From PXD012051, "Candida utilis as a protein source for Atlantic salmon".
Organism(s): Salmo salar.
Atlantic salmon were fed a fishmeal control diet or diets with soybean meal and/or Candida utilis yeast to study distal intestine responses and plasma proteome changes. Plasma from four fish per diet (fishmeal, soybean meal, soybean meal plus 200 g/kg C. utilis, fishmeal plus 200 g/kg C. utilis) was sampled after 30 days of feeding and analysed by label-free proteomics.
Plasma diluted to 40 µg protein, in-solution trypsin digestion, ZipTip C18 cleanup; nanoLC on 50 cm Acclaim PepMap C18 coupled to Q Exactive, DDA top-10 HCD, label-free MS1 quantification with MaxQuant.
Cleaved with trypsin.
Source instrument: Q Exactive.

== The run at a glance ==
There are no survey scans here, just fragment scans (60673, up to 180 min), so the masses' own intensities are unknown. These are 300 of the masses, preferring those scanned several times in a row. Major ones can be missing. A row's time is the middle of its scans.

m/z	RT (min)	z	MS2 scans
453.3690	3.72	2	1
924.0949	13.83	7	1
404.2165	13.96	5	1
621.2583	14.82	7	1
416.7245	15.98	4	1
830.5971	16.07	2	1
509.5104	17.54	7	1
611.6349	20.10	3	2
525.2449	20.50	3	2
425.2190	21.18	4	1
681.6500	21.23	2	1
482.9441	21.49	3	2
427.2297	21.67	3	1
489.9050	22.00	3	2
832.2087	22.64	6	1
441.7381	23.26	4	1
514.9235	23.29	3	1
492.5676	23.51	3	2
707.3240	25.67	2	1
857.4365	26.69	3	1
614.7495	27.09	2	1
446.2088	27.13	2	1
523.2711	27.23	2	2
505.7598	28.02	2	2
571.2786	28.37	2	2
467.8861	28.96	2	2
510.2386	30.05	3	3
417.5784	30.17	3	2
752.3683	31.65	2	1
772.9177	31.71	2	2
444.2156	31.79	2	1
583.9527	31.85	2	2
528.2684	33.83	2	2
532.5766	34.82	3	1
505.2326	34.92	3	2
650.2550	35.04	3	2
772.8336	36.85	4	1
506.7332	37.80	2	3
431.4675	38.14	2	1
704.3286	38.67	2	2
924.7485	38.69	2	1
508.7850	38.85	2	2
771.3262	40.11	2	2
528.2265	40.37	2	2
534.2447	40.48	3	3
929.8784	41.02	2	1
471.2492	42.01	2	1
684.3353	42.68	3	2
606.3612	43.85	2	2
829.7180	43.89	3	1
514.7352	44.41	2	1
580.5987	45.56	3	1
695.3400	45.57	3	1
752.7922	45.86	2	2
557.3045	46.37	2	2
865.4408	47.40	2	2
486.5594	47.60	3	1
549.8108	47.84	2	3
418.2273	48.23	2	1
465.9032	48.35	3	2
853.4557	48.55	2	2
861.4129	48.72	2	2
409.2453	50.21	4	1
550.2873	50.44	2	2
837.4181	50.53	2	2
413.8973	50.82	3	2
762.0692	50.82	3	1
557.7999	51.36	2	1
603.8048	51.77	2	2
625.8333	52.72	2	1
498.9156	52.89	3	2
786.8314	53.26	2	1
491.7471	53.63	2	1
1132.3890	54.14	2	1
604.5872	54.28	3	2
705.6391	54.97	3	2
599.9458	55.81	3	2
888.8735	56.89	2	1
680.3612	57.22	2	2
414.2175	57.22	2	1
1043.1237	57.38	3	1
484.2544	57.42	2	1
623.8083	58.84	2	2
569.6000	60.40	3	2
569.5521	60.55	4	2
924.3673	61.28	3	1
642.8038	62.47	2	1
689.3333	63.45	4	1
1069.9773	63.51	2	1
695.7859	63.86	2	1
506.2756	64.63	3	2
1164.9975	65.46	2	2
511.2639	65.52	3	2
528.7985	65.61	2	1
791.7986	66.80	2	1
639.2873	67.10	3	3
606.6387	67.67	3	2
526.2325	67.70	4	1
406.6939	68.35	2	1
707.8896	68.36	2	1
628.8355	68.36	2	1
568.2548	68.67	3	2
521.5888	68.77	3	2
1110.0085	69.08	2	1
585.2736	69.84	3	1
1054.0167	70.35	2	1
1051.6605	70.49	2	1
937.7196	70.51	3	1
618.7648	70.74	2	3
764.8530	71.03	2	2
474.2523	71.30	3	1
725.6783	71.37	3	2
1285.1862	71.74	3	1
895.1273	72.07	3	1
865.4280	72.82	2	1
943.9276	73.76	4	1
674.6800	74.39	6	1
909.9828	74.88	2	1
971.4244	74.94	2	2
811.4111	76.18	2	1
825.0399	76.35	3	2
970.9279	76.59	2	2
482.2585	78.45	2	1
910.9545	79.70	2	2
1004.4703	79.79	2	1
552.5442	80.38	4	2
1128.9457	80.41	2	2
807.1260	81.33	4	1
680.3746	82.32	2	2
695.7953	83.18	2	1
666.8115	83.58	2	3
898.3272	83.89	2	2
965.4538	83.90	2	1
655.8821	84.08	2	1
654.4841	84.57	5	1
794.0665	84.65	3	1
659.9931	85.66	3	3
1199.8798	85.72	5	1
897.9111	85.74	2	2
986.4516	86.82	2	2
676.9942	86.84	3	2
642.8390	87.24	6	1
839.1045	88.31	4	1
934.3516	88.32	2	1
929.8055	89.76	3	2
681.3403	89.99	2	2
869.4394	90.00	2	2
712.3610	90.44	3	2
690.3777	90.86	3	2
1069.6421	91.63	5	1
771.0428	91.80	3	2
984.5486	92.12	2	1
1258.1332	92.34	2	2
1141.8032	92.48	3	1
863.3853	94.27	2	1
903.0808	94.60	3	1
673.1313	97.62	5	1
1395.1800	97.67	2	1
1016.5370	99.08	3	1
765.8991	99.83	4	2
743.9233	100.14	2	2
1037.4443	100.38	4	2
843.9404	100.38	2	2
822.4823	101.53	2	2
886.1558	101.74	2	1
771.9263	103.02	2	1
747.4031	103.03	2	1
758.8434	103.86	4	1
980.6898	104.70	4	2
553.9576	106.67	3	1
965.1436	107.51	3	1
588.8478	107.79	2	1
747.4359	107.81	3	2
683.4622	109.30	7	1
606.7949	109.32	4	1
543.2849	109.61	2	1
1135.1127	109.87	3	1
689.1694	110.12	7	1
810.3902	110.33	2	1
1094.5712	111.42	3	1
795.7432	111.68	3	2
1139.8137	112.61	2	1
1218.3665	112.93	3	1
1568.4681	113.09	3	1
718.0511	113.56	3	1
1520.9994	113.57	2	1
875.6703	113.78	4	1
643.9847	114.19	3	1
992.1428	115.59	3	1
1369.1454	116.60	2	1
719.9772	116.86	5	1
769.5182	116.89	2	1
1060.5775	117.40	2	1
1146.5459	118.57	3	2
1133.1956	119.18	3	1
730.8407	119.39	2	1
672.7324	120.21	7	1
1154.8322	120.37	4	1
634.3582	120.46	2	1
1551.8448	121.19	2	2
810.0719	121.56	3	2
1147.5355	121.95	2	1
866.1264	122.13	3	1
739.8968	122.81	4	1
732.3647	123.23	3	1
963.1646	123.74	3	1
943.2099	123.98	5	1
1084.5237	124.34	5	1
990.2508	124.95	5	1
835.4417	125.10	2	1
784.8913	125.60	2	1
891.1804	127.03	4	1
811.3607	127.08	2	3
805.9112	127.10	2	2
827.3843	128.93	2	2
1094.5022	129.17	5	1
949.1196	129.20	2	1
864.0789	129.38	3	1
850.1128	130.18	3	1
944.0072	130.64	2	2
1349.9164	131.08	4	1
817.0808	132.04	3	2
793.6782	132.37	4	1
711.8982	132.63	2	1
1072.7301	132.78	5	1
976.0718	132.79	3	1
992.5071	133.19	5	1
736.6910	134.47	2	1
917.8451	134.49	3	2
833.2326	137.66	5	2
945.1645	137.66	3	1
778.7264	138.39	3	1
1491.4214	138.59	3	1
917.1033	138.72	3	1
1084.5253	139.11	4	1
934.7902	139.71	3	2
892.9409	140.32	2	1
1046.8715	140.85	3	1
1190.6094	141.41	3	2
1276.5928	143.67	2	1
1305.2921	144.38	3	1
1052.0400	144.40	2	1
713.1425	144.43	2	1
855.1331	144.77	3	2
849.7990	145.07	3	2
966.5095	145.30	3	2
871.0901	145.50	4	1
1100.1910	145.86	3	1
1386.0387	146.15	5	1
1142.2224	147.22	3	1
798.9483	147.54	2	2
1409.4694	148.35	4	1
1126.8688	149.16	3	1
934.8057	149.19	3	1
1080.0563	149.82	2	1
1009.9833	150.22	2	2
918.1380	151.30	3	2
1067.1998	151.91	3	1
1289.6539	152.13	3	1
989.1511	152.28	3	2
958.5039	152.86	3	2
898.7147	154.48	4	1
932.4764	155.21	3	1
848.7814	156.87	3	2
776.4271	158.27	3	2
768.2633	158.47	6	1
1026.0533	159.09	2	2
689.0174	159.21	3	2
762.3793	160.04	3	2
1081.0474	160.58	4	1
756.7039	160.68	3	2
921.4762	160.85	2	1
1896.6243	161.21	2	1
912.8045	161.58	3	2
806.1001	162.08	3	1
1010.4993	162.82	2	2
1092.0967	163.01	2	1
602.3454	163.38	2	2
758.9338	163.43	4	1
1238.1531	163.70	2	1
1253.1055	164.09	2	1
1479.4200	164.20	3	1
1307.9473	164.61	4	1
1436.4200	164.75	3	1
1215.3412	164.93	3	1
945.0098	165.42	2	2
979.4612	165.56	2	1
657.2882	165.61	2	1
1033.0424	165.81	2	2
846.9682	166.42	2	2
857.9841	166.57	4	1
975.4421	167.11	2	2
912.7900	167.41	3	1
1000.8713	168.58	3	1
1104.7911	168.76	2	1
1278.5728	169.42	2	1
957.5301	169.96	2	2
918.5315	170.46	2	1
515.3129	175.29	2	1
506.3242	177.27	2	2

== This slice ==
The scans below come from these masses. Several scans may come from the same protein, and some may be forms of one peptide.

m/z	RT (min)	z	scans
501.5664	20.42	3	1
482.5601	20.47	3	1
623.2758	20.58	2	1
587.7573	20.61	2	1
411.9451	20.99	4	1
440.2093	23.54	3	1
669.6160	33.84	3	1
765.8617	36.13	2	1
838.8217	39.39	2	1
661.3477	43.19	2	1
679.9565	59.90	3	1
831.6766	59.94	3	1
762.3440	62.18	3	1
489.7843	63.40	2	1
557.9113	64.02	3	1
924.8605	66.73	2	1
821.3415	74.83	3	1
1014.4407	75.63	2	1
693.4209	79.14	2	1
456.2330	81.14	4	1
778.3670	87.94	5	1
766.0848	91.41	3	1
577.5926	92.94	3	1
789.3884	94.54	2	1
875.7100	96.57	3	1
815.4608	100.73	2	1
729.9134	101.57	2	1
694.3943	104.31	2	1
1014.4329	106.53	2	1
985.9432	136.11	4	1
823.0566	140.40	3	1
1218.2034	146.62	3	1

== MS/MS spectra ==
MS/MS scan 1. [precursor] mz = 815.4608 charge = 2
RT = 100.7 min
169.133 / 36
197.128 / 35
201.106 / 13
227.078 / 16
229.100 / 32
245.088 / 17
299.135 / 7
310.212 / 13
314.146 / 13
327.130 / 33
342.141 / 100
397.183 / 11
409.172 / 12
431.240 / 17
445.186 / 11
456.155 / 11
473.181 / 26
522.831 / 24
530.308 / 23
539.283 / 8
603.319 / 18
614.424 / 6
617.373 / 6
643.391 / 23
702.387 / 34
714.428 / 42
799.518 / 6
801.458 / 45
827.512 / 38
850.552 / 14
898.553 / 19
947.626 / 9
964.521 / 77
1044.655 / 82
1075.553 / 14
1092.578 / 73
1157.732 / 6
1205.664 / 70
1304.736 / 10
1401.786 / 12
Proposed sequence: [+43.0058]-SNPMLPPHVVLAIAK
Certainty: 0.40
Protein: Albumin 1 (alb1, P21848) (or a close relative), if the peptide is right
Identified fragments: b2-H2O 227.078 | b2 245.088 | a3 314.146 | b3 342.141 | PPHV internal 431.240 | a4 445.186 | b4-NH3 456.155 | b4 473.181 | y10²⁺ 522.831 | PPHVV internal 530.308 | y6 614.424 | PHVVLA internal 617.373 | PPHVVL internal 643.391 | y8 850.552 | y10 1044.655 | y11 1157.732

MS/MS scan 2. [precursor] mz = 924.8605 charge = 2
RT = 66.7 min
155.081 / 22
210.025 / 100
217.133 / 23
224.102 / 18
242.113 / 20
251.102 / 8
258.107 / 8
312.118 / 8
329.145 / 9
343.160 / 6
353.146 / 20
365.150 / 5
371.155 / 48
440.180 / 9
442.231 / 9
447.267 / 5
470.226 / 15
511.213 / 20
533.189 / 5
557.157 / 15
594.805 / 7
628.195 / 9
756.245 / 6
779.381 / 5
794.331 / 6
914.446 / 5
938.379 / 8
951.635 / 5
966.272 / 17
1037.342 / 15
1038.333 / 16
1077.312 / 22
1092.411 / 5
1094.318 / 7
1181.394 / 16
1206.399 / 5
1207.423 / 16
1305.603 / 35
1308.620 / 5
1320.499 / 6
Proposed sequence: EAEQALLQC[+57.0215]C[+57.0215]DMEDH
Certainty: 0.90
Protein: Albumin 1 (alb1, P21848) (or a close relative)
Identified fragments: b3-H2O 312.118 | b4-H2O 440.180 | b5-H2O 511.213 | y5-H2O 628.195 | y7 966.272 | y8-NH3 1077.312 | y8 1094.318 | y9 1207.423 | y10 1320.499

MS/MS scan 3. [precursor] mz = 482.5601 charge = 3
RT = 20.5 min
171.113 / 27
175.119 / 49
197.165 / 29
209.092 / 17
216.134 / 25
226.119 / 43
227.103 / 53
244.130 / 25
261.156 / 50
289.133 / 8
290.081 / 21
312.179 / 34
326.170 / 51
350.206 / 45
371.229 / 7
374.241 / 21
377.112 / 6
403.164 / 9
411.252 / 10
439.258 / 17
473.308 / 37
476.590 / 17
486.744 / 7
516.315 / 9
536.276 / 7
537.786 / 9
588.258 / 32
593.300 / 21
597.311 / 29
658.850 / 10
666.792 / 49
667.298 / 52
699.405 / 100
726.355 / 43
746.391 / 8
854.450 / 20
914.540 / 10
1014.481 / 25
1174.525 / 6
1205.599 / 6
Proposed sequence: LSAC[+57.0215]C[+57.0215]KEDAVHR
Certainty: 0.99
Protein: Albumin 1 (alb1, P21848) (or a close relative)
Identified fragments: y1 175.119 | y2 312.179 | y3 411.252 | y5 597.311 | y11²⁺ 666.792 | y11²⁺ M+1 667.298 | y6 726.355 | y7 854.450 | y8 1014.481

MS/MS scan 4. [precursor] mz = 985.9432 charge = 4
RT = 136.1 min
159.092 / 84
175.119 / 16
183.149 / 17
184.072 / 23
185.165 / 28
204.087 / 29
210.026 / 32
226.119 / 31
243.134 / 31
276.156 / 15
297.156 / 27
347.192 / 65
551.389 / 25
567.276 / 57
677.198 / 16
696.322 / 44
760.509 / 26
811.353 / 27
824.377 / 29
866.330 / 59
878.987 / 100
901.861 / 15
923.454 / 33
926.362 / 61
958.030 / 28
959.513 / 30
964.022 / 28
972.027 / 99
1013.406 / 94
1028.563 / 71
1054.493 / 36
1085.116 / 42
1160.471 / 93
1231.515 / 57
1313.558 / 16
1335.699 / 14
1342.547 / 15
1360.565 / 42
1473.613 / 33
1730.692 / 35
Proposed sequence: MPQASFQEM[+15.9949]GGMVDKIVATVAPC[+57.0215]C[+57.0215]SGDMVTC[+57.0215]MKER isolated at M+3
Certainty: 0.25
Other possibilities: MPQASFQEMGGM[+15.9949]VDKIVATVAPC[+57.0215]C[+57.0215]SGDMVTC[+57.0215]MKER isolated at M+3 (0.20); M[+15.9949]PQASFQEMGGMVDKIVATVAPC[+57.0215]C[+57.0215]SGDMVTC[+57.0215]MKER isolated at M+3 (0.10)
The site of the modification is ambiguous.
Protein: Albumin 1 (alb1, P21848), if the peptide is right
Identified fragments for the first candidate: y1 175.119 | y6 824.377 | y7 923.454 | y8 1054.493 | y11 1313.558 | y12 1473.613 | y14 1730.692

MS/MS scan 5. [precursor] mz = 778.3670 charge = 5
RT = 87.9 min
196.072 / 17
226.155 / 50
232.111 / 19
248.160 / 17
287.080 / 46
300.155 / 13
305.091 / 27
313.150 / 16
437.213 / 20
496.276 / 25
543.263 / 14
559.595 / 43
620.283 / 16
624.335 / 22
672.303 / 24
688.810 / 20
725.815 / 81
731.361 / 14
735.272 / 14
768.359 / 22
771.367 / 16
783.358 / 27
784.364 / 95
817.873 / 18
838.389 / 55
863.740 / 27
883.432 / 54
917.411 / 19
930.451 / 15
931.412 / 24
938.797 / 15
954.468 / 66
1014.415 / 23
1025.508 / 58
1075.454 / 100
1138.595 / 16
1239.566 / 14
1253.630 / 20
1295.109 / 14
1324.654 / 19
Proposed sequence: GSC[+57.0215]VEAMKPDPKPDGLSEHYDIHADIAAVC[+57.0215]QTFTK
Certainty: 0.90
Protein: Albumin 1 (alb1, P21848)
Identified fragments: KP internal 226.155 | y2 248.160 | b3-H2O 287.080 | VEA internal 300.155 | b3 305.091 | DIHA internal 437.213 | y4 496.276 | y5 624.335 | y13²⁺ 731.361 | b7 735.272 | y6 784.364 | y7 883.432 | b25³⁺ 917.411 | y8 954.468 | y9 1025.508 | b10 1075.454 | y10 1138.595 | y12 1324.654

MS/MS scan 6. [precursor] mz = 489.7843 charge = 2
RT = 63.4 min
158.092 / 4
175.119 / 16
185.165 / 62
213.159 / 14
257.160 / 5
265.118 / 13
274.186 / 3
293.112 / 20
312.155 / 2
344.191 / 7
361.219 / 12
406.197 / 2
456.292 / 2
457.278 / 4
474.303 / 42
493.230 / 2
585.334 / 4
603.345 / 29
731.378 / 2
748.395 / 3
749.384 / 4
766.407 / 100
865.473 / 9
Proposed sequence: LVYEISVR
Certainty: 0.99
Protein: Albumin 1 (alb1, P21848) (or a close relative)
Identified fragments: y1-NH3 158.092 | y1 175.119 | a2 185.165 | b2 213.159 | y2-NH3 257.160 | YE-CO internal 265.118 | y2 274.186 | YE internal 293.112 | y3-NH3 344.191 | y3 361.219 | YEI internal 406.197 | y4-H2O 456.292 | y4-NH3 457.278 | y4 474.303 | YEIS internal 493.230 | y5-H2O 585.334 | y5 603.345 | y6-H2O 748.395 | y6-NH3 749.384 | y6 766.407 | y7 865.473

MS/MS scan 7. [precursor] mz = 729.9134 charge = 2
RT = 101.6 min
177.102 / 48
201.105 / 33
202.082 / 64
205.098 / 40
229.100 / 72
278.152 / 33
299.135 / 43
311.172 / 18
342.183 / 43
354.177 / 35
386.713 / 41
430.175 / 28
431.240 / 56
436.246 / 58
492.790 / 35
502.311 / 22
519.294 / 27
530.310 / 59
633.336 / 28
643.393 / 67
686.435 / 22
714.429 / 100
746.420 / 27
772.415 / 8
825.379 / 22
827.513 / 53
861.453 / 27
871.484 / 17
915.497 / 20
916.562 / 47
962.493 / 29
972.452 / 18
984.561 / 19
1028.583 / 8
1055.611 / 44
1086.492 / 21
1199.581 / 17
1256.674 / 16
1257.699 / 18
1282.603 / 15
Proposed sequence: SNPMLPPHVVLAIA
Certainty: 0.55
Protein: Albumin 1 (alb1, P21848) (or a close relative), if the peptide is right
Identified fragments: b2 202.082 | b3 299.135 | b4 430.175 | y9 916.562 | b12 1256.674

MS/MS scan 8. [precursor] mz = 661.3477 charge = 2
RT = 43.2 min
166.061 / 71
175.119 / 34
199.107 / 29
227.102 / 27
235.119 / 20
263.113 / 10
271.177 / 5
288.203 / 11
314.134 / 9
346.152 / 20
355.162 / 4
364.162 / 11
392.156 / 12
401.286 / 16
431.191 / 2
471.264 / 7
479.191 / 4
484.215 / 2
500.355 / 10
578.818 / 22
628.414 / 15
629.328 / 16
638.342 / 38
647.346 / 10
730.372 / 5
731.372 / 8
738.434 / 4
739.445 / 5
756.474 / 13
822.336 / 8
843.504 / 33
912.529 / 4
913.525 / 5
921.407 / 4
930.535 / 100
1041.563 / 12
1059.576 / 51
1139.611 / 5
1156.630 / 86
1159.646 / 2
Proposed sequence: [+27.9949]-HPESSQQVILR
Certainty: 0.90
Protein: Albumin 1 (alb1, P21848) (or a close relative)
Identified fragments: b1 166.061 | y1 175.119 | PE-CO internal 199.107 | PE internal 227.102 | a2 235.119 | b2 263.113 | y2-NH3 271.177 | y2 288.203 | PES internal 314.134 | a3 364.162 | b3 392.156 | y3 401.286 | SSQQ internal 431.191 | b4 479.191 | y4 500.355 | y10²⁺ 578.818 | y5 628.414 | y6-NH3 739.445 | y6 756.474 | b7 822.336 | y7 843.504 | y8-H2O 912.529 | b8 921.407 | y8 930.535 | y9-H2O 1041.563 | y9 1059.576 | y10-NH3 1139.611 | y10 1156.630

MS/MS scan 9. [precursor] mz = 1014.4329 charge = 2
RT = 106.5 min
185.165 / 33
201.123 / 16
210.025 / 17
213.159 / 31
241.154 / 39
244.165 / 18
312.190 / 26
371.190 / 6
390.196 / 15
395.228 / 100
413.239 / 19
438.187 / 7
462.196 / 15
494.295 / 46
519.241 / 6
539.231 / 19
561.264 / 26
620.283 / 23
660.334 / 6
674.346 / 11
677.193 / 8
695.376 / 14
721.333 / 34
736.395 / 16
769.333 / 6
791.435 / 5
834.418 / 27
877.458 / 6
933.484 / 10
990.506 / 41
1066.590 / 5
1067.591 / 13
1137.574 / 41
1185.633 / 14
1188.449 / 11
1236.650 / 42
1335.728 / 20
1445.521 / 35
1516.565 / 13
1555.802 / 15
Proposed sequence: [+27.9949]-IVATVAPC[+57.0215]C[+57.0215]SGDMVTC[+57.0215]MK
Certainty: 0.85
Protein: Albumin 1 (alb1, P21848) (or a close relative)
Identified fragments: TV internal 201.123 | a2 213.159 | b2 241.154 | b3 312.190 | b4-H2O 395.228 | b4 413.239 | y3 438.187 | b5-H2O 494.295 | y4 539.231 | y5-H2O 620.283 | y6 769.333 | y10 1188.449 | y12 1445.521 | y13 1516.565

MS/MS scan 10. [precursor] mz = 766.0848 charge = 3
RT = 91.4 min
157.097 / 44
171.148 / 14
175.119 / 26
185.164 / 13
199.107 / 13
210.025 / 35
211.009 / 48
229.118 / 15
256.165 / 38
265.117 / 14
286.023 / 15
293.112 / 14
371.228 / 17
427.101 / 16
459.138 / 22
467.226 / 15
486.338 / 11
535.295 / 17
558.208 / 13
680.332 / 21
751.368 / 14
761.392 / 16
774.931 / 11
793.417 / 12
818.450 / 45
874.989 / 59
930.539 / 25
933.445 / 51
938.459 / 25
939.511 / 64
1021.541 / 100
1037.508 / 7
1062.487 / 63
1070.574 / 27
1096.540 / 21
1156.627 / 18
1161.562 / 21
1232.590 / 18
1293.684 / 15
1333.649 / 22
Relative to scan 8, the neutral mass is about 974.55 Da heavier. Recurring here: scan 8's y1, y8 and y10.
Proposed sequence: [+43.0058]-LVYEISVRHPESSQQVILR
Certainty: 0.85
Protein: Albumin 1 (alb1, P21848) (or a close relative)
Identified fragments: b1 157.097 | y1 175.119 | b2 256.165 | y13²⁺ 774.931 | y14²⁺ 818.450 | y15²⁺ 874.989 | y8 930.539 | y16²⁺ 939.511 | y18²⁺ 1070.574 | y10 1156.627 | y11 1293.684

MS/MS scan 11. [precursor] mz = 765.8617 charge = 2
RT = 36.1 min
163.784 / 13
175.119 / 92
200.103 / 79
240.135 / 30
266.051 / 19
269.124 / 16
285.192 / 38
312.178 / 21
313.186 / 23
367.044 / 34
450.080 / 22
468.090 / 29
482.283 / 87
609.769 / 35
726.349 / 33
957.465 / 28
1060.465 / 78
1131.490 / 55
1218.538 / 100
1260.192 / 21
Relative to scan 3, the neutral mass is about 85.05 Da heavier. Recurring here: that scan's y1, y2 and y6.
Proposed sequence: AAGLSACCKEDAVHR
Certainty: 0.99
Protein: Albumin 1 (alb1, P21848) (or a close relative)
Identified fragments: y1 175.119 | b3 200.103 | a4 285.192 | y2 312.178 | b4 313.186 | y4 482.283 | y11²⁺ 609.769 | y6 726.349 | y8 957.465 | y9 1060.465 | y10 1131.490 | y11 1218.538

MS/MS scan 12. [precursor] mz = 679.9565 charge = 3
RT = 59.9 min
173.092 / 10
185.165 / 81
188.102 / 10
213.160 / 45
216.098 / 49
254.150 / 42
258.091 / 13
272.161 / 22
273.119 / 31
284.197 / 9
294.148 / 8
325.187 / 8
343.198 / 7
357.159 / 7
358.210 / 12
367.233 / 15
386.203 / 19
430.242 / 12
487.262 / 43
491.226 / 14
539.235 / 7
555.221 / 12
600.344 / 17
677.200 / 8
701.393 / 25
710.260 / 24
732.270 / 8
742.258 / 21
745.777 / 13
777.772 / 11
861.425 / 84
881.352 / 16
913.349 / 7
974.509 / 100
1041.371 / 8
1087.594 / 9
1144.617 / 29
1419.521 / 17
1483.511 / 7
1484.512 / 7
Proposed sequence: IVATVAPC[+57.0215]C[+57.0215]SGDMVTC[+57.0215]M[+15.9949]K with a sodium ion in place of a proton (+21.982 Da); the site is not settled
Certainty: 0.40
Protein: Albumin 1 (alb1, P21848) (or a close relative), if the peptide is right
Identified fragments: a2 185.165 | b2 213.160 | VAT-H2O internal 254.150 | VAT internal 272.161 | b3 284.197 | y2 294.148 | ATVA internal 343.198 | b4-H2O 367.233 | y4-CH4SO 491.226 | y4 555.221 | y12-CH4SO²⁺ 710.260 | y12²⁺ 742.258 | y13-CH4SO²⁺ 745.777 | y13²⁺ 777.772 | y16-CH4SO²⁺ 881.352 | y16²⁺ 913.349 | y12-CH4SO 1419.521 | y12 1483.511 | y12 M+1 1484.512

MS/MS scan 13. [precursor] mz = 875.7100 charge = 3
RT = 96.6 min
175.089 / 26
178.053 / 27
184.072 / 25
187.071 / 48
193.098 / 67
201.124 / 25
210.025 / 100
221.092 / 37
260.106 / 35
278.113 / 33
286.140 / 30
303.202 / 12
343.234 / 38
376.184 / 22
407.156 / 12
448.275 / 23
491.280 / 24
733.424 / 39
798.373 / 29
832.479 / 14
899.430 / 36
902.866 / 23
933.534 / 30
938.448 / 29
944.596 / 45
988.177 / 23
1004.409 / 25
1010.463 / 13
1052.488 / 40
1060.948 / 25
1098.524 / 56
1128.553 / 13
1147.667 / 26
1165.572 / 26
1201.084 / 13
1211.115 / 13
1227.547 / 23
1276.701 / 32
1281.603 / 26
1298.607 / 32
Proposed sequence: GYGEVLTTC[+57.0215]C[+57.0215]GEAEAQTC[+57.0215]FDTKK
Certainty: 0.90
Protein: Albumin 1 (alb1, P21848) (or a close relative)
Identified fragments: a2 193.098 | b2 221.092 | b3-H2O 260.106 | b3 278.113 | GEV internal 286.140 | b4 407.156 | y4 491.280 | y6 798.373 | y7 899.430 | y15²⁺ 902.866 | y8-NH3 1010.463 | y9 1098.524 | y11 1298.607

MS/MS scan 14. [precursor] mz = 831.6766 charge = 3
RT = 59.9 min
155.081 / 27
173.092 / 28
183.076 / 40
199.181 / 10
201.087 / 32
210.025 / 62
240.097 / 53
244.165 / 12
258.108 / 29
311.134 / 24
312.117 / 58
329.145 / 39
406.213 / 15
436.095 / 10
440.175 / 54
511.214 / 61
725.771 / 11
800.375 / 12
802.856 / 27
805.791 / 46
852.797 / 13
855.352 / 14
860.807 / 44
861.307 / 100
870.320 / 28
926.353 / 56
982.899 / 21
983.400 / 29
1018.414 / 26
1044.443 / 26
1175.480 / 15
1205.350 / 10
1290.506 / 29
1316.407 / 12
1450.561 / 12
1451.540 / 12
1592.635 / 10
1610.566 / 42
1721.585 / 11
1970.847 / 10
Proposed sequence: EAEQALLQC[+57.0215]C[+57.0215]DMEDH[+57.0215]AEC[+57.0215]VK
Certainty: 0.70
Protein: Albumin 1 (alb1, P21848) (or a close relative), if the peptide is right
Identified fragments: a2 173.092 | b2-H2O 183.076 | b2 201.087 | EQ-H2O internal 240.097 | EQ internal 258.108 | AEQ-H2O internal 311.134 | b3-H2O 312.117 | AEQ internal 329.145 | y3 406.213 | C[+57.0215]C[+57.0215]D internal 436.095 | b4-H2O 440.175 | b5-H2O 511.214 | y11²⁺ 725.771 | y6 800.375 | y12²⁺ 805.791 | y13-H2O²⁺ 860.807 | y13-NH3²⁺ 861.307 | y14²⁺ 926.353 | y15²⁺ 982.899 | y15²⁺ M+1 983.400 | y16²⁺ 1018.414 | y8 1044.443 | y9 1175.480 | y10 1290.506 | y11 1450.561 | y12 1610.566 | y13-NH3 1721.585

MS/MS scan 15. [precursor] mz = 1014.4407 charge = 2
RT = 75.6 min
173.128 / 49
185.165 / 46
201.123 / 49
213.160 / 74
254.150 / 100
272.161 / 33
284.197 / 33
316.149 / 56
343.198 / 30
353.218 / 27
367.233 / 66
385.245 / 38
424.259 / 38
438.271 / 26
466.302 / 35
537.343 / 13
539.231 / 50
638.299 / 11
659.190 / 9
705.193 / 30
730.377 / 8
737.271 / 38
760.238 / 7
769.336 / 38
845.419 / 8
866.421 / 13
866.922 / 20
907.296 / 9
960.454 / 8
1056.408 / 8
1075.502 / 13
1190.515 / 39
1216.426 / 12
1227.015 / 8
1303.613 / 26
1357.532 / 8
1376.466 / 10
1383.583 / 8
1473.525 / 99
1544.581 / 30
Proposed sequence: IVATVAPC[+57.0215]C[+57.0215]S[+27.9949]GDMVTC[+57.0215]MK
Certainty: 0.85
Protein: Albumin 1 (alb1, P21848) (or a close relative)
Identified fragments: TV-CO internal 173.128 | a2 185.165 | TV internal 201.123 | b2 213.160 | VAT-H2O internal 254.150 | VAT internal 272.161 | b3 284.197 | ATVA internal 343.198 | b4-H2O 367.233 | b4 385.245 | b5-H2O 466.302 | b6-H2O 537.343 | y4 539.231 | y5 638.299 | PC[+57.0215]C[+57.0215]S[+27.9949]GD internal 705.193 | y12²⁺ 737.271 | y6 769.336 | y9 1056.408 | y10 1216.426 | y11 1376.466 | y12 1473.525 | y13 1544.581

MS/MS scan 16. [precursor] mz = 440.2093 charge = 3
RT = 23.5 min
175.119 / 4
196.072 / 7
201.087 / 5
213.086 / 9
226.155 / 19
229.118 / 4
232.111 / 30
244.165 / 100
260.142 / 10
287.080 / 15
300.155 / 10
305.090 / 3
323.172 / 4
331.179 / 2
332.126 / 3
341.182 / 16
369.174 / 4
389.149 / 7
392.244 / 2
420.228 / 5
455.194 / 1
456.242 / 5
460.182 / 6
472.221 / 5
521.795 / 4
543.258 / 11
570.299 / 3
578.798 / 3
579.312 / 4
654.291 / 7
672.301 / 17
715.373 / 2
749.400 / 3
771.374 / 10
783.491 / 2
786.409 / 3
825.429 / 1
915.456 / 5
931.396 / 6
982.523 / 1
Proposed sequence: GSC[+57.0215]VEAMKPDPK
Certainty: 0.99
Protein: Albumin 1 (alb1, P21848) (or a close relative)
Identified fragments: EA internal 201.087 | PD internal 213.086 | y2-H2O 226.155 | VE internal 229.118 | y2 244.165 | MK internal 260.142 | b3-H2O 287.080 | VEA internal 300.155 | b3 305.090 | AMK internal 331.179 | EAM internal 332.126 | y3-H2O 341.182 | C[+57.0215]VE internal 389.149 | y4 456.242 | C[+57.0215]VEA internal 460.182 | MKPD internal 472.221 | y6 715.373 | y7 786.409 | y8 915.456

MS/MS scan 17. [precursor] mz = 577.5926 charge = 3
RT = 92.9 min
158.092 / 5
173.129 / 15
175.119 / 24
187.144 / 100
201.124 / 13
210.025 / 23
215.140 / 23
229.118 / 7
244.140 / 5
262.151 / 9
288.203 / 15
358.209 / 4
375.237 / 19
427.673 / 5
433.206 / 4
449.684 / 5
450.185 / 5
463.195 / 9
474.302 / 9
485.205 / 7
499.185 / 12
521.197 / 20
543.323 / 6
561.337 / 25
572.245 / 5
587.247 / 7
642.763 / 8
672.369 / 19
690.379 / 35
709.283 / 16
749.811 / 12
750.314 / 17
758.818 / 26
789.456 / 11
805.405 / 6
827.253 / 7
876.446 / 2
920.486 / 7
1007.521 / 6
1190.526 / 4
Proposed sequence: TLVDEVC[+57.0215]ADESVLSR and a calcium ion in place of two protons (+37.947 Da), position not fixed by the fragments
Certainty: 0.90
Protein: Albumin 1 (alb1, P21848) (or a close relative)
Identified fragments: y1-NH3 158.092 | LS-CO internal 173.129 | y1 175.119 | a2 187.144 | LS internal 201.124 | b2 215.140 | EV internal 229.118 | y2-H2O 244.140 | y2 262.151 | y3-NH3 358.209 | y3 375.237 | y4 474.302 | y5-H2O 543.323 | y5 561.337 | y6-H2O 672.369 | y6 690.379 | y12²⁺ 709.283 | y13-H2O²⁺ 749.811 | y13-H2O²⁺ M+1 750.314 | y13²⁺ 758.818 | y7 805.405 | y8 876.446

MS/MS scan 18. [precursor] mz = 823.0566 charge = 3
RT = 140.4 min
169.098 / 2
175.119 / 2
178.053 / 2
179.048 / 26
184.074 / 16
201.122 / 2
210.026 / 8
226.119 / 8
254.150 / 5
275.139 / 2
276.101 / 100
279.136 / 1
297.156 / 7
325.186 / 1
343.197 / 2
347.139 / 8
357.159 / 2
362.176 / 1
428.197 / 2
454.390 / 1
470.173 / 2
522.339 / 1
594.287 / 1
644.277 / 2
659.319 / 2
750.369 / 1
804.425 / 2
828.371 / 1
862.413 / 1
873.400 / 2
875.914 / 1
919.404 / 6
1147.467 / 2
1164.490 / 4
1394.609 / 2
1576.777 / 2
Proposed sequence: MPQASFQEMGGMVDKIVATVAPC[+57.0215]
Certainty: 0.90
Protein: Albumin 1 (alb1, P21848)
Identified fragments: AP internal 169.098 | y1 179.048 | TV internal 201.122 | PQ internal 226.119 | y2 276.101 | PQA internal 297.156 | VDK internal 343.197 | y3 347.139 | b3 357.159 | b4 428.197 | b6-H2O 644.277 | PQASFQ internal 659.319 | b16²⁺ 875.914 | b8 919.404 | b11-NH3 1147.467 | b11 1164.490 | b13 1394.609

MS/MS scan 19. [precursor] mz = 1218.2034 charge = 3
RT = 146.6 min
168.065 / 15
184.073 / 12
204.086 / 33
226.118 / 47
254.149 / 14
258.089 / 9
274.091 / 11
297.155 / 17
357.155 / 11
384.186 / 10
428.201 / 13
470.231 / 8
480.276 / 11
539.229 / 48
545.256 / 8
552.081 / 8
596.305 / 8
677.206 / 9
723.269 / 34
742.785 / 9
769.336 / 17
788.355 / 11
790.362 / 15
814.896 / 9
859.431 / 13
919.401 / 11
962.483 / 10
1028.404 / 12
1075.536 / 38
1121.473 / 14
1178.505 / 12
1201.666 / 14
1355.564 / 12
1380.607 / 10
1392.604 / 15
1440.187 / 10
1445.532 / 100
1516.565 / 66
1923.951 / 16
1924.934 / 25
Compared with scan 18, this peptide measures about 1185.44 Da heavier. Recurring here: scan 18's b3, b4 and b8.
Proposed sequence: MPQASFQEMGGM[+15.9949]VDKIVATVAPC[+57.0215]C[+57.0215]SGDMVTC[+57.0215]MK
Certainty: 0.50
Other possibilities: MPQASFQEM[+15.9949]GGMVDKIVATVAPC[+57.0215]C[+57.0215]SGDMVTC[+57.0215]MK (0.35)
The site of the modification is ambiguous.
Protein: Albumin 1 (alb1, P21848)
Identified fragments for the first candidate: PQ internal 226.118 | PC[+57.0215] internal 258.089 | PQA internal 297.155 | b3 357.155 | PQAS internal 384.186 | b4 428.201 | y4 539.229 | y12²⁺ 723.269 | y6 769.336 | b7 790.362 | b8 919.401 | y9 1028.404 | y12 1445.532 | y13 1516.565

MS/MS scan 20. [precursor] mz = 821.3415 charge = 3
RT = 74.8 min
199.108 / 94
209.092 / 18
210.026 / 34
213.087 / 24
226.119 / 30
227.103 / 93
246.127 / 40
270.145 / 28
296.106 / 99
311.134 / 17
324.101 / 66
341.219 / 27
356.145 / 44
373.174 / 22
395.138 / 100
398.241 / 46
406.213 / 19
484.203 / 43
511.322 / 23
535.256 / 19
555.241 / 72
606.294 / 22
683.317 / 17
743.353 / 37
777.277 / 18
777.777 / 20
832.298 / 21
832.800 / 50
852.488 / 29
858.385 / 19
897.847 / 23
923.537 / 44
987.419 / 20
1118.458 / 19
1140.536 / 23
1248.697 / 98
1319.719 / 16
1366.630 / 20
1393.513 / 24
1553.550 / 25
Proposed sequence: [+26.0157]-EAEQALLQC[+57.0215]C[+57.0215]DMEDHAEC[+57.0215]VK
Certainty: 0.90
Protein: Albumin 1 (alb1, P21848) (or a close relative)
Identified fragments: a2 199.108 | b2-H2O 209.092 | b2 227.103 | b3 356.145 | y3 406.213 | b4 484.203 | y4 535.256 | b5 555.241 | y5 606.294 | y6 743.353 | y12²⁺ 777.277 | y12²⁺ M+1 777.777 | y13-H2O²⁺ 832.298 | y13-NH3²⁺ 832.800 | y7 858.385 | y14²⁺ 897.847 | y8 987.419 | y9 1118.458 | y11 1393.513 | y12 1553.550

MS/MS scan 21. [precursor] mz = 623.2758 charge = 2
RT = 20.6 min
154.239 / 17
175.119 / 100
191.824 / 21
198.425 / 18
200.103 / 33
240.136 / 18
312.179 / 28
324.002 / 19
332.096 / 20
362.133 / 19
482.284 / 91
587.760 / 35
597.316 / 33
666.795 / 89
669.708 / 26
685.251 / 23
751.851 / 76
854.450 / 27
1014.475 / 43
Against scan 3, the neutral mass is about 200.12 Da lighter. Shared peaks include scan 3's y1, y2, y5, y7 and y8.
Proposed sequence: AC[+57.0215]C[+57.0215]KEDAVHR
Certainty: 0.99
Protein: Albumin 1 (alb1, P21848) (or a close relative)
Identified fragments: y1 175.119 | y2 312.179 | y4 482.284 | y9²⁺ 587.760 | y5 597.316 | y7 854.450 | y8 1014.475

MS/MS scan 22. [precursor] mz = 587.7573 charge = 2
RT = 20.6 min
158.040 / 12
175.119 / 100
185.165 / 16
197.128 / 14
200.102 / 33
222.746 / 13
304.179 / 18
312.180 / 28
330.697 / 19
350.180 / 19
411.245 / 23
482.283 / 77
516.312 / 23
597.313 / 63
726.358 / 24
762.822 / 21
Relative to scan 21, this peptide measures about 71.04 Da lighter. Recurring here: that scan's y1, y2, y4 and y5.
Proposed sequence: C[+57.0215]C[+57.0215]KEDAVHR
Certainty: 0.99
Protein: Albumin 1 (alb1, P21848) (or a close relative)
Identified fragments: y1 175.119 | y2 312.180 | y3 411.245 | y4 482.283 | y5 597.313 | y6 726.358

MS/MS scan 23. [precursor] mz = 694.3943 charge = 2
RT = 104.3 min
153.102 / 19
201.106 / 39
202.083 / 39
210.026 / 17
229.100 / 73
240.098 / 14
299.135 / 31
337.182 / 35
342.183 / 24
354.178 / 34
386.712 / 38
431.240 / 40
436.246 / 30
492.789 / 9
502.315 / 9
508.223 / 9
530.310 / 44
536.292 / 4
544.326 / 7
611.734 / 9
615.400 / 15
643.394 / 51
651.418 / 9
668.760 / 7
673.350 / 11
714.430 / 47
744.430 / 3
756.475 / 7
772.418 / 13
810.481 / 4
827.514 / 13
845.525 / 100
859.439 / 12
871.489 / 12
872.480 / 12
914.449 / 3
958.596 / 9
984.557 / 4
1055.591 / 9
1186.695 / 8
Proposed sequence: SNPMLPPHVVLAI
Certainty: 0.60
Protein: Albumin 1 (alb1, P21848) (or a close relative), if the peptide is right
Identified fragments: b2 202.083 | b3 299.135 | PML internal 342.183 | PPHV internal 431.240 | PPHVV internal 530.310 | PMLPP internal 536.292 | PPHVVL internal 643.394 | y6 651.418 | PMLPPH internal 673.350 | y8 845.525 | y11 1186.695

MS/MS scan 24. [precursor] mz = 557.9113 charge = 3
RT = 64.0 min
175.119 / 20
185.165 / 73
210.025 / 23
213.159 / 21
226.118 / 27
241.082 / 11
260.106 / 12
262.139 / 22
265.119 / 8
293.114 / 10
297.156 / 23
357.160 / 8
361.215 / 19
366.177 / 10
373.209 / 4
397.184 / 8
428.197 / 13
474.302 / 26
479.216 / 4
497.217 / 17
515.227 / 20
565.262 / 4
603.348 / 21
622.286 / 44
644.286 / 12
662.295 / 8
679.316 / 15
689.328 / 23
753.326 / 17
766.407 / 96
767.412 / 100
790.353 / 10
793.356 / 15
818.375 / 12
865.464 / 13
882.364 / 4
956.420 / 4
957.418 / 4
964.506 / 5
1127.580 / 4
Proposed sequence: MPQASFQEMGGM[+15.9949]VDK
Certainty: 0.99
Protein: Albumin 1 (alb1, P21848)
Identified fragments: y2 262.139 | PQA internal 297.156 | b3 357.160 | b4 428.197 | b5-H2O 497.217 | b5 515.227 | y5 565.262 | y6 622.286 | b6-H2O 644.286 | b6 662.295 | y7-CH4SO 689.328 | y7 753.326 | b7 790.353 | y8-CH4SO 818.375 | y8 882.364

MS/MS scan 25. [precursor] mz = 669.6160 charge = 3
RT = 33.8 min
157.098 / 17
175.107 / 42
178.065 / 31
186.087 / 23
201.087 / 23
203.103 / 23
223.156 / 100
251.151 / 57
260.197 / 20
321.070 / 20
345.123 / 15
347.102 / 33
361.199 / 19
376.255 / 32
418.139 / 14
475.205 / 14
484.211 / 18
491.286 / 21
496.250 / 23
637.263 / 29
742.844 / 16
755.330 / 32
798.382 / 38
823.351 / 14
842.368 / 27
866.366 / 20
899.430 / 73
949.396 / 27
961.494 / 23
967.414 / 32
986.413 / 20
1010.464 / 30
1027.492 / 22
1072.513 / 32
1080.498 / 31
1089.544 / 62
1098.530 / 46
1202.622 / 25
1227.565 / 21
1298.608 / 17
Relative to scan 13, this peptide measures about 618.28 Da lighter. Recurring here: that scan's y4, y6, y7, y9 and y11.
Proposed sequence: TTC[+57.0215]C[+57.0215]GEAEAQTC[+57.0215]FDTKK
Certainty: 0.99
Protein: Albumin 1 (alb1, P21848) (or a close relative)
Identified fragments: a2 175.107 | b2 203.103 | b3-H2O 345.123 | C[+57.0215]GE internal 347.102 | y3 376.255 | C[+57.0215]GEA internal 418.139 | y4 491.286 | y13²⁺ 742.844 | y6 798.382 | y7 899.430 | y8-NH3 1010.464 | y8 1027.492 | y9 1098.530 | y10 1227.565 | y11 1298.608

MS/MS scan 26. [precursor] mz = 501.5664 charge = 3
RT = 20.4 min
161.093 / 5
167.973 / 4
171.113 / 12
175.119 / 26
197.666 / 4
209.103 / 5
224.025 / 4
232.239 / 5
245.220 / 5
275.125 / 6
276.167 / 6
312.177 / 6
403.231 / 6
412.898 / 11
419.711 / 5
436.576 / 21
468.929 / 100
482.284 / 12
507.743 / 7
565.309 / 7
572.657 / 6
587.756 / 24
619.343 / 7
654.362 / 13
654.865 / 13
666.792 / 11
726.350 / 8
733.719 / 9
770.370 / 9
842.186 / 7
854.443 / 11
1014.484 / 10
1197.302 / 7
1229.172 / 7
Against scan 11, this peptide measures about 28.03 Da lighter. Shared peaks include scan 11's y1, y2, y4 and y6.
Proposed sequence: GLSAC[+57.0215]C[+57.0215]KEDAVHR
Certainty: 0.99
Protein: Albumin 1 (alb1, P21848) (or a close relative)
Identified fragments: b2 171.113 | y1 175.119 | y2 312.177 | y4 482.284 | y8²⁺ 507.743 | y9²⁺ 587.756 | y11²⁺ 666.792 | y6 726.350 | y7 854.443 | y8 1014.484

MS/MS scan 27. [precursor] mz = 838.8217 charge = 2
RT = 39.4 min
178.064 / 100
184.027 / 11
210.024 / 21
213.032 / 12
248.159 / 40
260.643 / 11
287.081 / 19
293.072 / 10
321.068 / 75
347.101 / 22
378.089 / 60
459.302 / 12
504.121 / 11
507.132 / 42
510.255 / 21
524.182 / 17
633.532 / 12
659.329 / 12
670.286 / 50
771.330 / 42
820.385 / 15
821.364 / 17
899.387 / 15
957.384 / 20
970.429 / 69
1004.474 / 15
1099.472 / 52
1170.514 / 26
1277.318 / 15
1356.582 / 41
Proposed sequence: C[+57.0215]C[+57.0215]GEAEAQTC[+57.0215]FDTK
Certainty: 0.99
Protein: Albumin 1 (alb1, P21848) (or a close relative)
Identified fragments: y2 248.159 | a2 293.072 | b2 321.068 | C[+57.0215]GE internal 347.101 | b3 378.089 | b4 507.132 | y4 510.255 | TC[+57.0215]FD internal 524.182 | y5 670.286 | y6 771.330 | y7 899.387 | y8 970.429 | y9 1099.472 | y10 1170.514 | y12 1356.582

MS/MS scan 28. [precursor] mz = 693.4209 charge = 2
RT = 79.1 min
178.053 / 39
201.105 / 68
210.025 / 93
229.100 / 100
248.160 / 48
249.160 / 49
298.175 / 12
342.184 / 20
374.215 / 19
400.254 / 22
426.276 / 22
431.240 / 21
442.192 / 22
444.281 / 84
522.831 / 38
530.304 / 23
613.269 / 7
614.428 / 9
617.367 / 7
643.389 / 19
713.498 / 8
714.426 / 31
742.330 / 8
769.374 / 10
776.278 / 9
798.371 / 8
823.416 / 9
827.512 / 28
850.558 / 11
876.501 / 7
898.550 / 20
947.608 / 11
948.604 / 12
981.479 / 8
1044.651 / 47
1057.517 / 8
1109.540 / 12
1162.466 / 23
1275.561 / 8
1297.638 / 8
Proposed sequence: PMLPPHVVLAIAK
Certainty: 0.99
Protein: Albumin 1 (alb1, P21848) (or a close relative)
Identified fragments: a2 201.105 | b2 229.100 | b3 342.184 | PPHV internal 431.240 | y10²⁺ 522.831 | y6 614.428 | PPHVVL internal 643.389 | y7 713.498 | y8 850.558 | y9 947.608 | y9 M+1 948.604 | y10 1044.651

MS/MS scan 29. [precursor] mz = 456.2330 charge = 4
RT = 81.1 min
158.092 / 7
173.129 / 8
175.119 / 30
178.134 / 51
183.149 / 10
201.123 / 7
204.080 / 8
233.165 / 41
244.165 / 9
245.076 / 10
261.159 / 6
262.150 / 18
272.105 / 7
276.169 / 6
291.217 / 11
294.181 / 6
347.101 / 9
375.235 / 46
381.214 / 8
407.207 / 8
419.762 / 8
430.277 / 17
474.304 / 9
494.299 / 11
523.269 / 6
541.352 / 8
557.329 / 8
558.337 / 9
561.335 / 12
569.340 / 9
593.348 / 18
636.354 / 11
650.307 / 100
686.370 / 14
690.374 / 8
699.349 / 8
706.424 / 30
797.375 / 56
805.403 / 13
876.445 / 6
Proposed sequence: KTLVDEVC[+57.0215]ADESVLSR isolated at M+1
Certainty: 0.99
Protein: Albumin 1 (alb1, P21848) (or a close relative)
Identified fragments: y1-NH3 158.092 | y1 175.119 | y2 262.150 | C[+57.0215]AD internal 347.101 | y3 375.235 | y4 474.304 | b5 557.329 | b5 M+1 558.337 | y5 561.335 | b6 686.370 | y6 690.374 | y7 805.403 | y8 876.445

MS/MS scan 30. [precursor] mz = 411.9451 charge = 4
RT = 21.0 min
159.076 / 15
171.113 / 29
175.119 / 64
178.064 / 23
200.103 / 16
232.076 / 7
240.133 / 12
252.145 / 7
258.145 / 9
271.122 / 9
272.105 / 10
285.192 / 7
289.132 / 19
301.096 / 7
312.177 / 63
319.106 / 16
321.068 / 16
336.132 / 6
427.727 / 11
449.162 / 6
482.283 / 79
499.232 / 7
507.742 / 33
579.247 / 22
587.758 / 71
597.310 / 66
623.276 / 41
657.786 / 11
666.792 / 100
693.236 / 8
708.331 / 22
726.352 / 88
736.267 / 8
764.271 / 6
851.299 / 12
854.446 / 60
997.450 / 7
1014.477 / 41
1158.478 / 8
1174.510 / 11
Against scan 11, the neutral mass is about 114.04 Da heavier. The peaks in common include scan 11's b3, y1, y2, y4 and y6. Moved by the same mass, divided by the ion's charge: scan 11's y9 to 1174.510, y11²⁺ to 666.792.
Proposed sequence: AAGLSAC[+57.0215]C[+57.0215]KEDAVHR
Certainty: 0.99
Protein: Albumin 1 (alb1, P21848) (or a close relative)
Identified fragments: SA internal 159.076 | GL internal 171.113 | y1 175.119 | b3 200.103 | AC[+57.0215] internal 232.076 | KE-H2O internal 240.133 | KE internal 258.145 | C[+57.0215]K internal 289.132 | SAC[+57.0215]-H2O internal 301.096 | y2 312.177 | SAC[+57.0215] internal 319.106 | C[+57.0215]C[+57.0215] internal 321.068 | y7²⁺ 427.727 | C[+57.0215]C[+57.0215]K internal 449.162 | y4 482.283 | y8-NH3²⁺ 499.232 | y8²⁺ 507.742 | y9-NH3²⁺ 579.247 | y9²⁺ 587.758 | y5 597.310 | y10²⁺ 623.276 | y11-H2O²⁺ 657.786 | y11²⁺ 666.792 | y6 726.352 | y7 854.446 | y8-NH3 997.450 | y8 1014.477 | y9 1174.510

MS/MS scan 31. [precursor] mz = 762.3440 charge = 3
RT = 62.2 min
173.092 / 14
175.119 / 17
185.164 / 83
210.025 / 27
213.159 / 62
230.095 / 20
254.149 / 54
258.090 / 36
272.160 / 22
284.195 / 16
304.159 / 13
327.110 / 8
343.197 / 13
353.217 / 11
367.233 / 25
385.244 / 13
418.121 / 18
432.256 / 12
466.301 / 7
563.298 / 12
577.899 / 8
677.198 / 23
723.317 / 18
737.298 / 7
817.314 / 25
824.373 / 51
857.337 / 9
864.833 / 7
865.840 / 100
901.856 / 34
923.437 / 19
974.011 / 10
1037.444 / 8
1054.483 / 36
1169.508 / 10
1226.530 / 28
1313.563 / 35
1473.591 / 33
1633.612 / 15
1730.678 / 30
Compared with scan 15, this peptide measures about 257.14 Da heavier. Recurring here: that scan's b2, b3 and b4. Shifted by that mass, divided by the ion's charge: that scan's y9 to 1313.563 (y11 here), y10 to 1473.591 (y12 here), y11 to 1633.612 (y13 here), y12 to 1730.678 (y14 here), y12²⁺ to 865.840 (y14²⁺ here).
Proposed sequence: IVATVAPC[+57.0215]C[+57.0215]SGDMVTC[+57.0215]MKER
Certainty: 0.99
Protein: Albumin 1 (alb1, P21848) (or a close relative)
Identified fragments: AT internal 173.092 | y1 175.119 | a2 185.164 | b2 213.159 | PC[+57.0215]-CO internal 230.095 | VAT-H2O internal 254.149 | PC[+57.0215] internal 258.090 | VAT internal 272.160 | b3 284.195 | y2 304.159 | ATVA internal 343.197 | b4-H2O 367.233 | b4 385.244 | PC[+57.0215]C[+57.0215] internal 418.121 | y3 432.256 | b5-H2O 466.301 | y4 563.298 | PC[+57.0215]C[+57.0215]SGD internal 677.198 | y12²⁺ 737.298 | y13²⁺ 817.314 | y6 824.373 | y14²⁺ 865.840 | y7 923.437 | y8 1054.483 | y9 1169.508 | y10 1226.530 | y11 1313.563 | y12 1473.591 | y13 1633.612 | y14 1730.678

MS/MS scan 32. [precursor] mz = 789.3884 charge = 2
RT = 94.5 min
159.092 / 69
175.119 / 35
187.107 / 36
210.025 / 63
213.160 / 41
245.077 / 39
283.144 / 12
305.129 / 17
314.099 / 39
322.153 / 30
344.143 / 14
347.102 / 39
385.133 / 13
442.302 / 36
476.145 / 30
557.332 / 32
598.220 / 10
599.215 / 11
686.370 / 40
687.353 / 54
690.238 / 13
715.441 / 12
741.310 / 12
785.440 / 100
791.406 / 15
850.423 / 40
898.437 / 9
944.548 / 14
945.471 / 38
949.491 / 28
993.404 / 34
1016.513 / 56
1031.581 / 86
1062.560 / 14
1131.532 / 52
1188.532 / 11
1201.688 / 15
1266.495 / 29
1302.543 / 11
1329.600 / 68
Proposed sequence: KTLVDEVC[+57.0215]ADESVL
Certainty: 0.99
Protein: Albumin 1 (alb1, P21848) (or a close relative)
Identified fragments: y2-H2O 213.160 | VDE internal 344.143 | C[+57.0215]AD internal 347.102 | b4 442.302 | C[+57.0215]ADE internal 476.145 | b5 557.332 | b6 686.370 | b7 785.440 | b8 945.471 | b9 1016.513 | b10 1131.532 | b12-H2O 1329.600

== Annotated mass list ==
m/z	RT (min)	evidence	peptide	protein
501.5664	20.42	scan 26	GLSAC[+57.0215]C[+57.0215]KEDAVHR	alb1 (or a close relative)
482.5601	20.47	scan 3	LSAC[+57.0215]C[+57.0215]KEDAVHR	alb1 (or a close relative)
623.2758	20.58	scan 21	AC[+57.0215]C[+57.0215]KEDAVHR	alb1 (or a close relative)
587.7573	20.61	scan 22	C[+57.0215]C[+57.0215]KEDAVHR	alb1 (or a close relative)
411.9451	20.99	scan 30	AAGLSAC[+57.0215]C[+57.0215]KEDAVHR	alb1 (or a close relative)
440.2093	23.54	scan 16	GSC[+57.0215]VEAMKPDPK	alb1 (or a close relative)
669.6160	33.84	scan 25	TTC[+57.0215]C[+57.0215]GEAEAQTC[+57.0215]FDTKK	alb1 (or a close relative)
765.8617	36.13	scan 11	AAGLSACCKEDAVHR	alb1 (or a close relative)
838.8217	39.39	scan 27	C[+57.0215]C[+57.0215]GEAEAQTC[+57.0215]FDTK	alb1 (or a close relative)
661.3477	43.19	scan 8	[+27.9949]-HPESSQQVILR	alb1 (or a close relative)
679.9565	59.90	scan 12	IVATVAPC[+57.0215]C[+57.0215]SGDMVTC[+57.0215]M[+15.9949]K with a sodium ion in place of a proton (+21.982 Da); the site is not settled (only a guess)	alb1 (or a close relative), if the peptide is right
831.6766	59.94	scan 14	EAEQALLQC[+57.0215]C[+57.0215]DMEDH[+57.0215]AEC[+57.0215]VK (uncertain)	alb1 (or a close relative), if the peptide is right
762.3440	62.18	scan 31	IVATVAPC[+57.0215]C[+57.0215]SGDMVTC[+57.0215]MKER	alb1 (or a close relative)
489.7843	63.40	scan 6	LVYEISVR	alb1 (or a close relative)
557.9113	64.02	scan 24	MPQASFQEMGGM[+15.9949]VDK	alb1
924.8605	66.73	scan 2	EAEQALLQC[+57.0215]C[+57.0215]DMEDH	alb1 (or a close relative)
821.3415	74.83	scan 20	[+26.0157]-EAEQALLQC[+57.0215]C[+57.0215]DMEDHAEC[+57.0215]VK	alb1 (or a close relative)
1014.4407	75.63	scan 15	IVATVAPC[+57.0215]C[+57.0215]S[+27.9949]GDMVTC[+57.0215]MK	alb1 (or a close relative)
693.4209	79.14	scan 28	PMLPPHVVLAIAK	alb1 (or a close relative)
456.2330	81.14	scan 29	KTLVDEVC[+57.0215]ADESVLSR isolated at M+1	alb1 (or a close relative)
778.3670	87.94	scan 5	GSC[+57.0215]VEAMKPDPKPDGLSEHYDIHADIAAVC[+57.0215]QTFTK	alb1
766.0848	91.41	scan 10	[+43.0058]-LVYEISVRHPESSQQVILR	alb1 (or a close relative)
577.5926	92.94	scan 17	TLVDEVC[+57.0215]ADESVLSR, carrying a calcium ion in place of two protons (+37.947 Da) at an undetermined site	alb1 (or a close relative)
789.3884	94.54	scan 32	KTLVDEVC[+57.0215]ADESVL	alb1 (or a close relative)
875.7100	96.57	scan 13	GYGEVLTTC[+57.0215]C[+57.0215]GEAEAQTC[+57.0215]FDTKK	alb1 (or a close relative)
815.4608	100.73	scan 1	[+43.0058]-SNPMLPPHVVLAIAK (only a guess)	alb1 (or a close relative), if the peptide is right
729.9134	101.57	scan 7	SNPMLPPHVVLAIA (uncertain)	alb1 (or a close relative), if the peptide is right
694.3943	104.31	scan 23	SNPMLPPHVVLAI (uncertain)	alb1 (or a close relative), if the peptide is right
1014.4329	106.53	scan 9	[+27.9949]-IVATVAPC[+57.0215]C[+57.0215]SGDMVTC[+57.0215]MK	alb1 (or a close relative)
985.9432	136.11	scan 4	MPQASFQEM[+15.9949]GGMVDKIVATVAPC[+57.0215]C[+57.0215]SGDMVTC[+57.0215]MKER isolated at M+3 (only a guess)	alb1, if the peptide is right
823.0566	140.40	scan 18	MPQASFQEMGGMVDKIVATVAPC[+57.0215]	alb1
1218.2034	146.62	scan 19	MPQASFQEMGGM[+15.9949]VDKIVATVAPC[+57.0215]C[+57.0215]SGDMVTC[+57.0215]MK (site uncertain)	alb1

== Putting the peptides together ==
- Scans 2, 3, 5, 6, 8, 9, 10, 11, 13, 15, 16, 17, 18, 19, 20, 21, 22, 24, 25, 26, 27, 28, 29, 30, 31 and 32: 24 peptides of Albumin 1 (alb1, P21848). These scans cover residues 165-200, 241-341, 350-368 and 372-391 of its 608 residues. 20 of the peptides could also come from a close relative. Scans 1, 4, 7, 12, 14 and 23 may belong here too.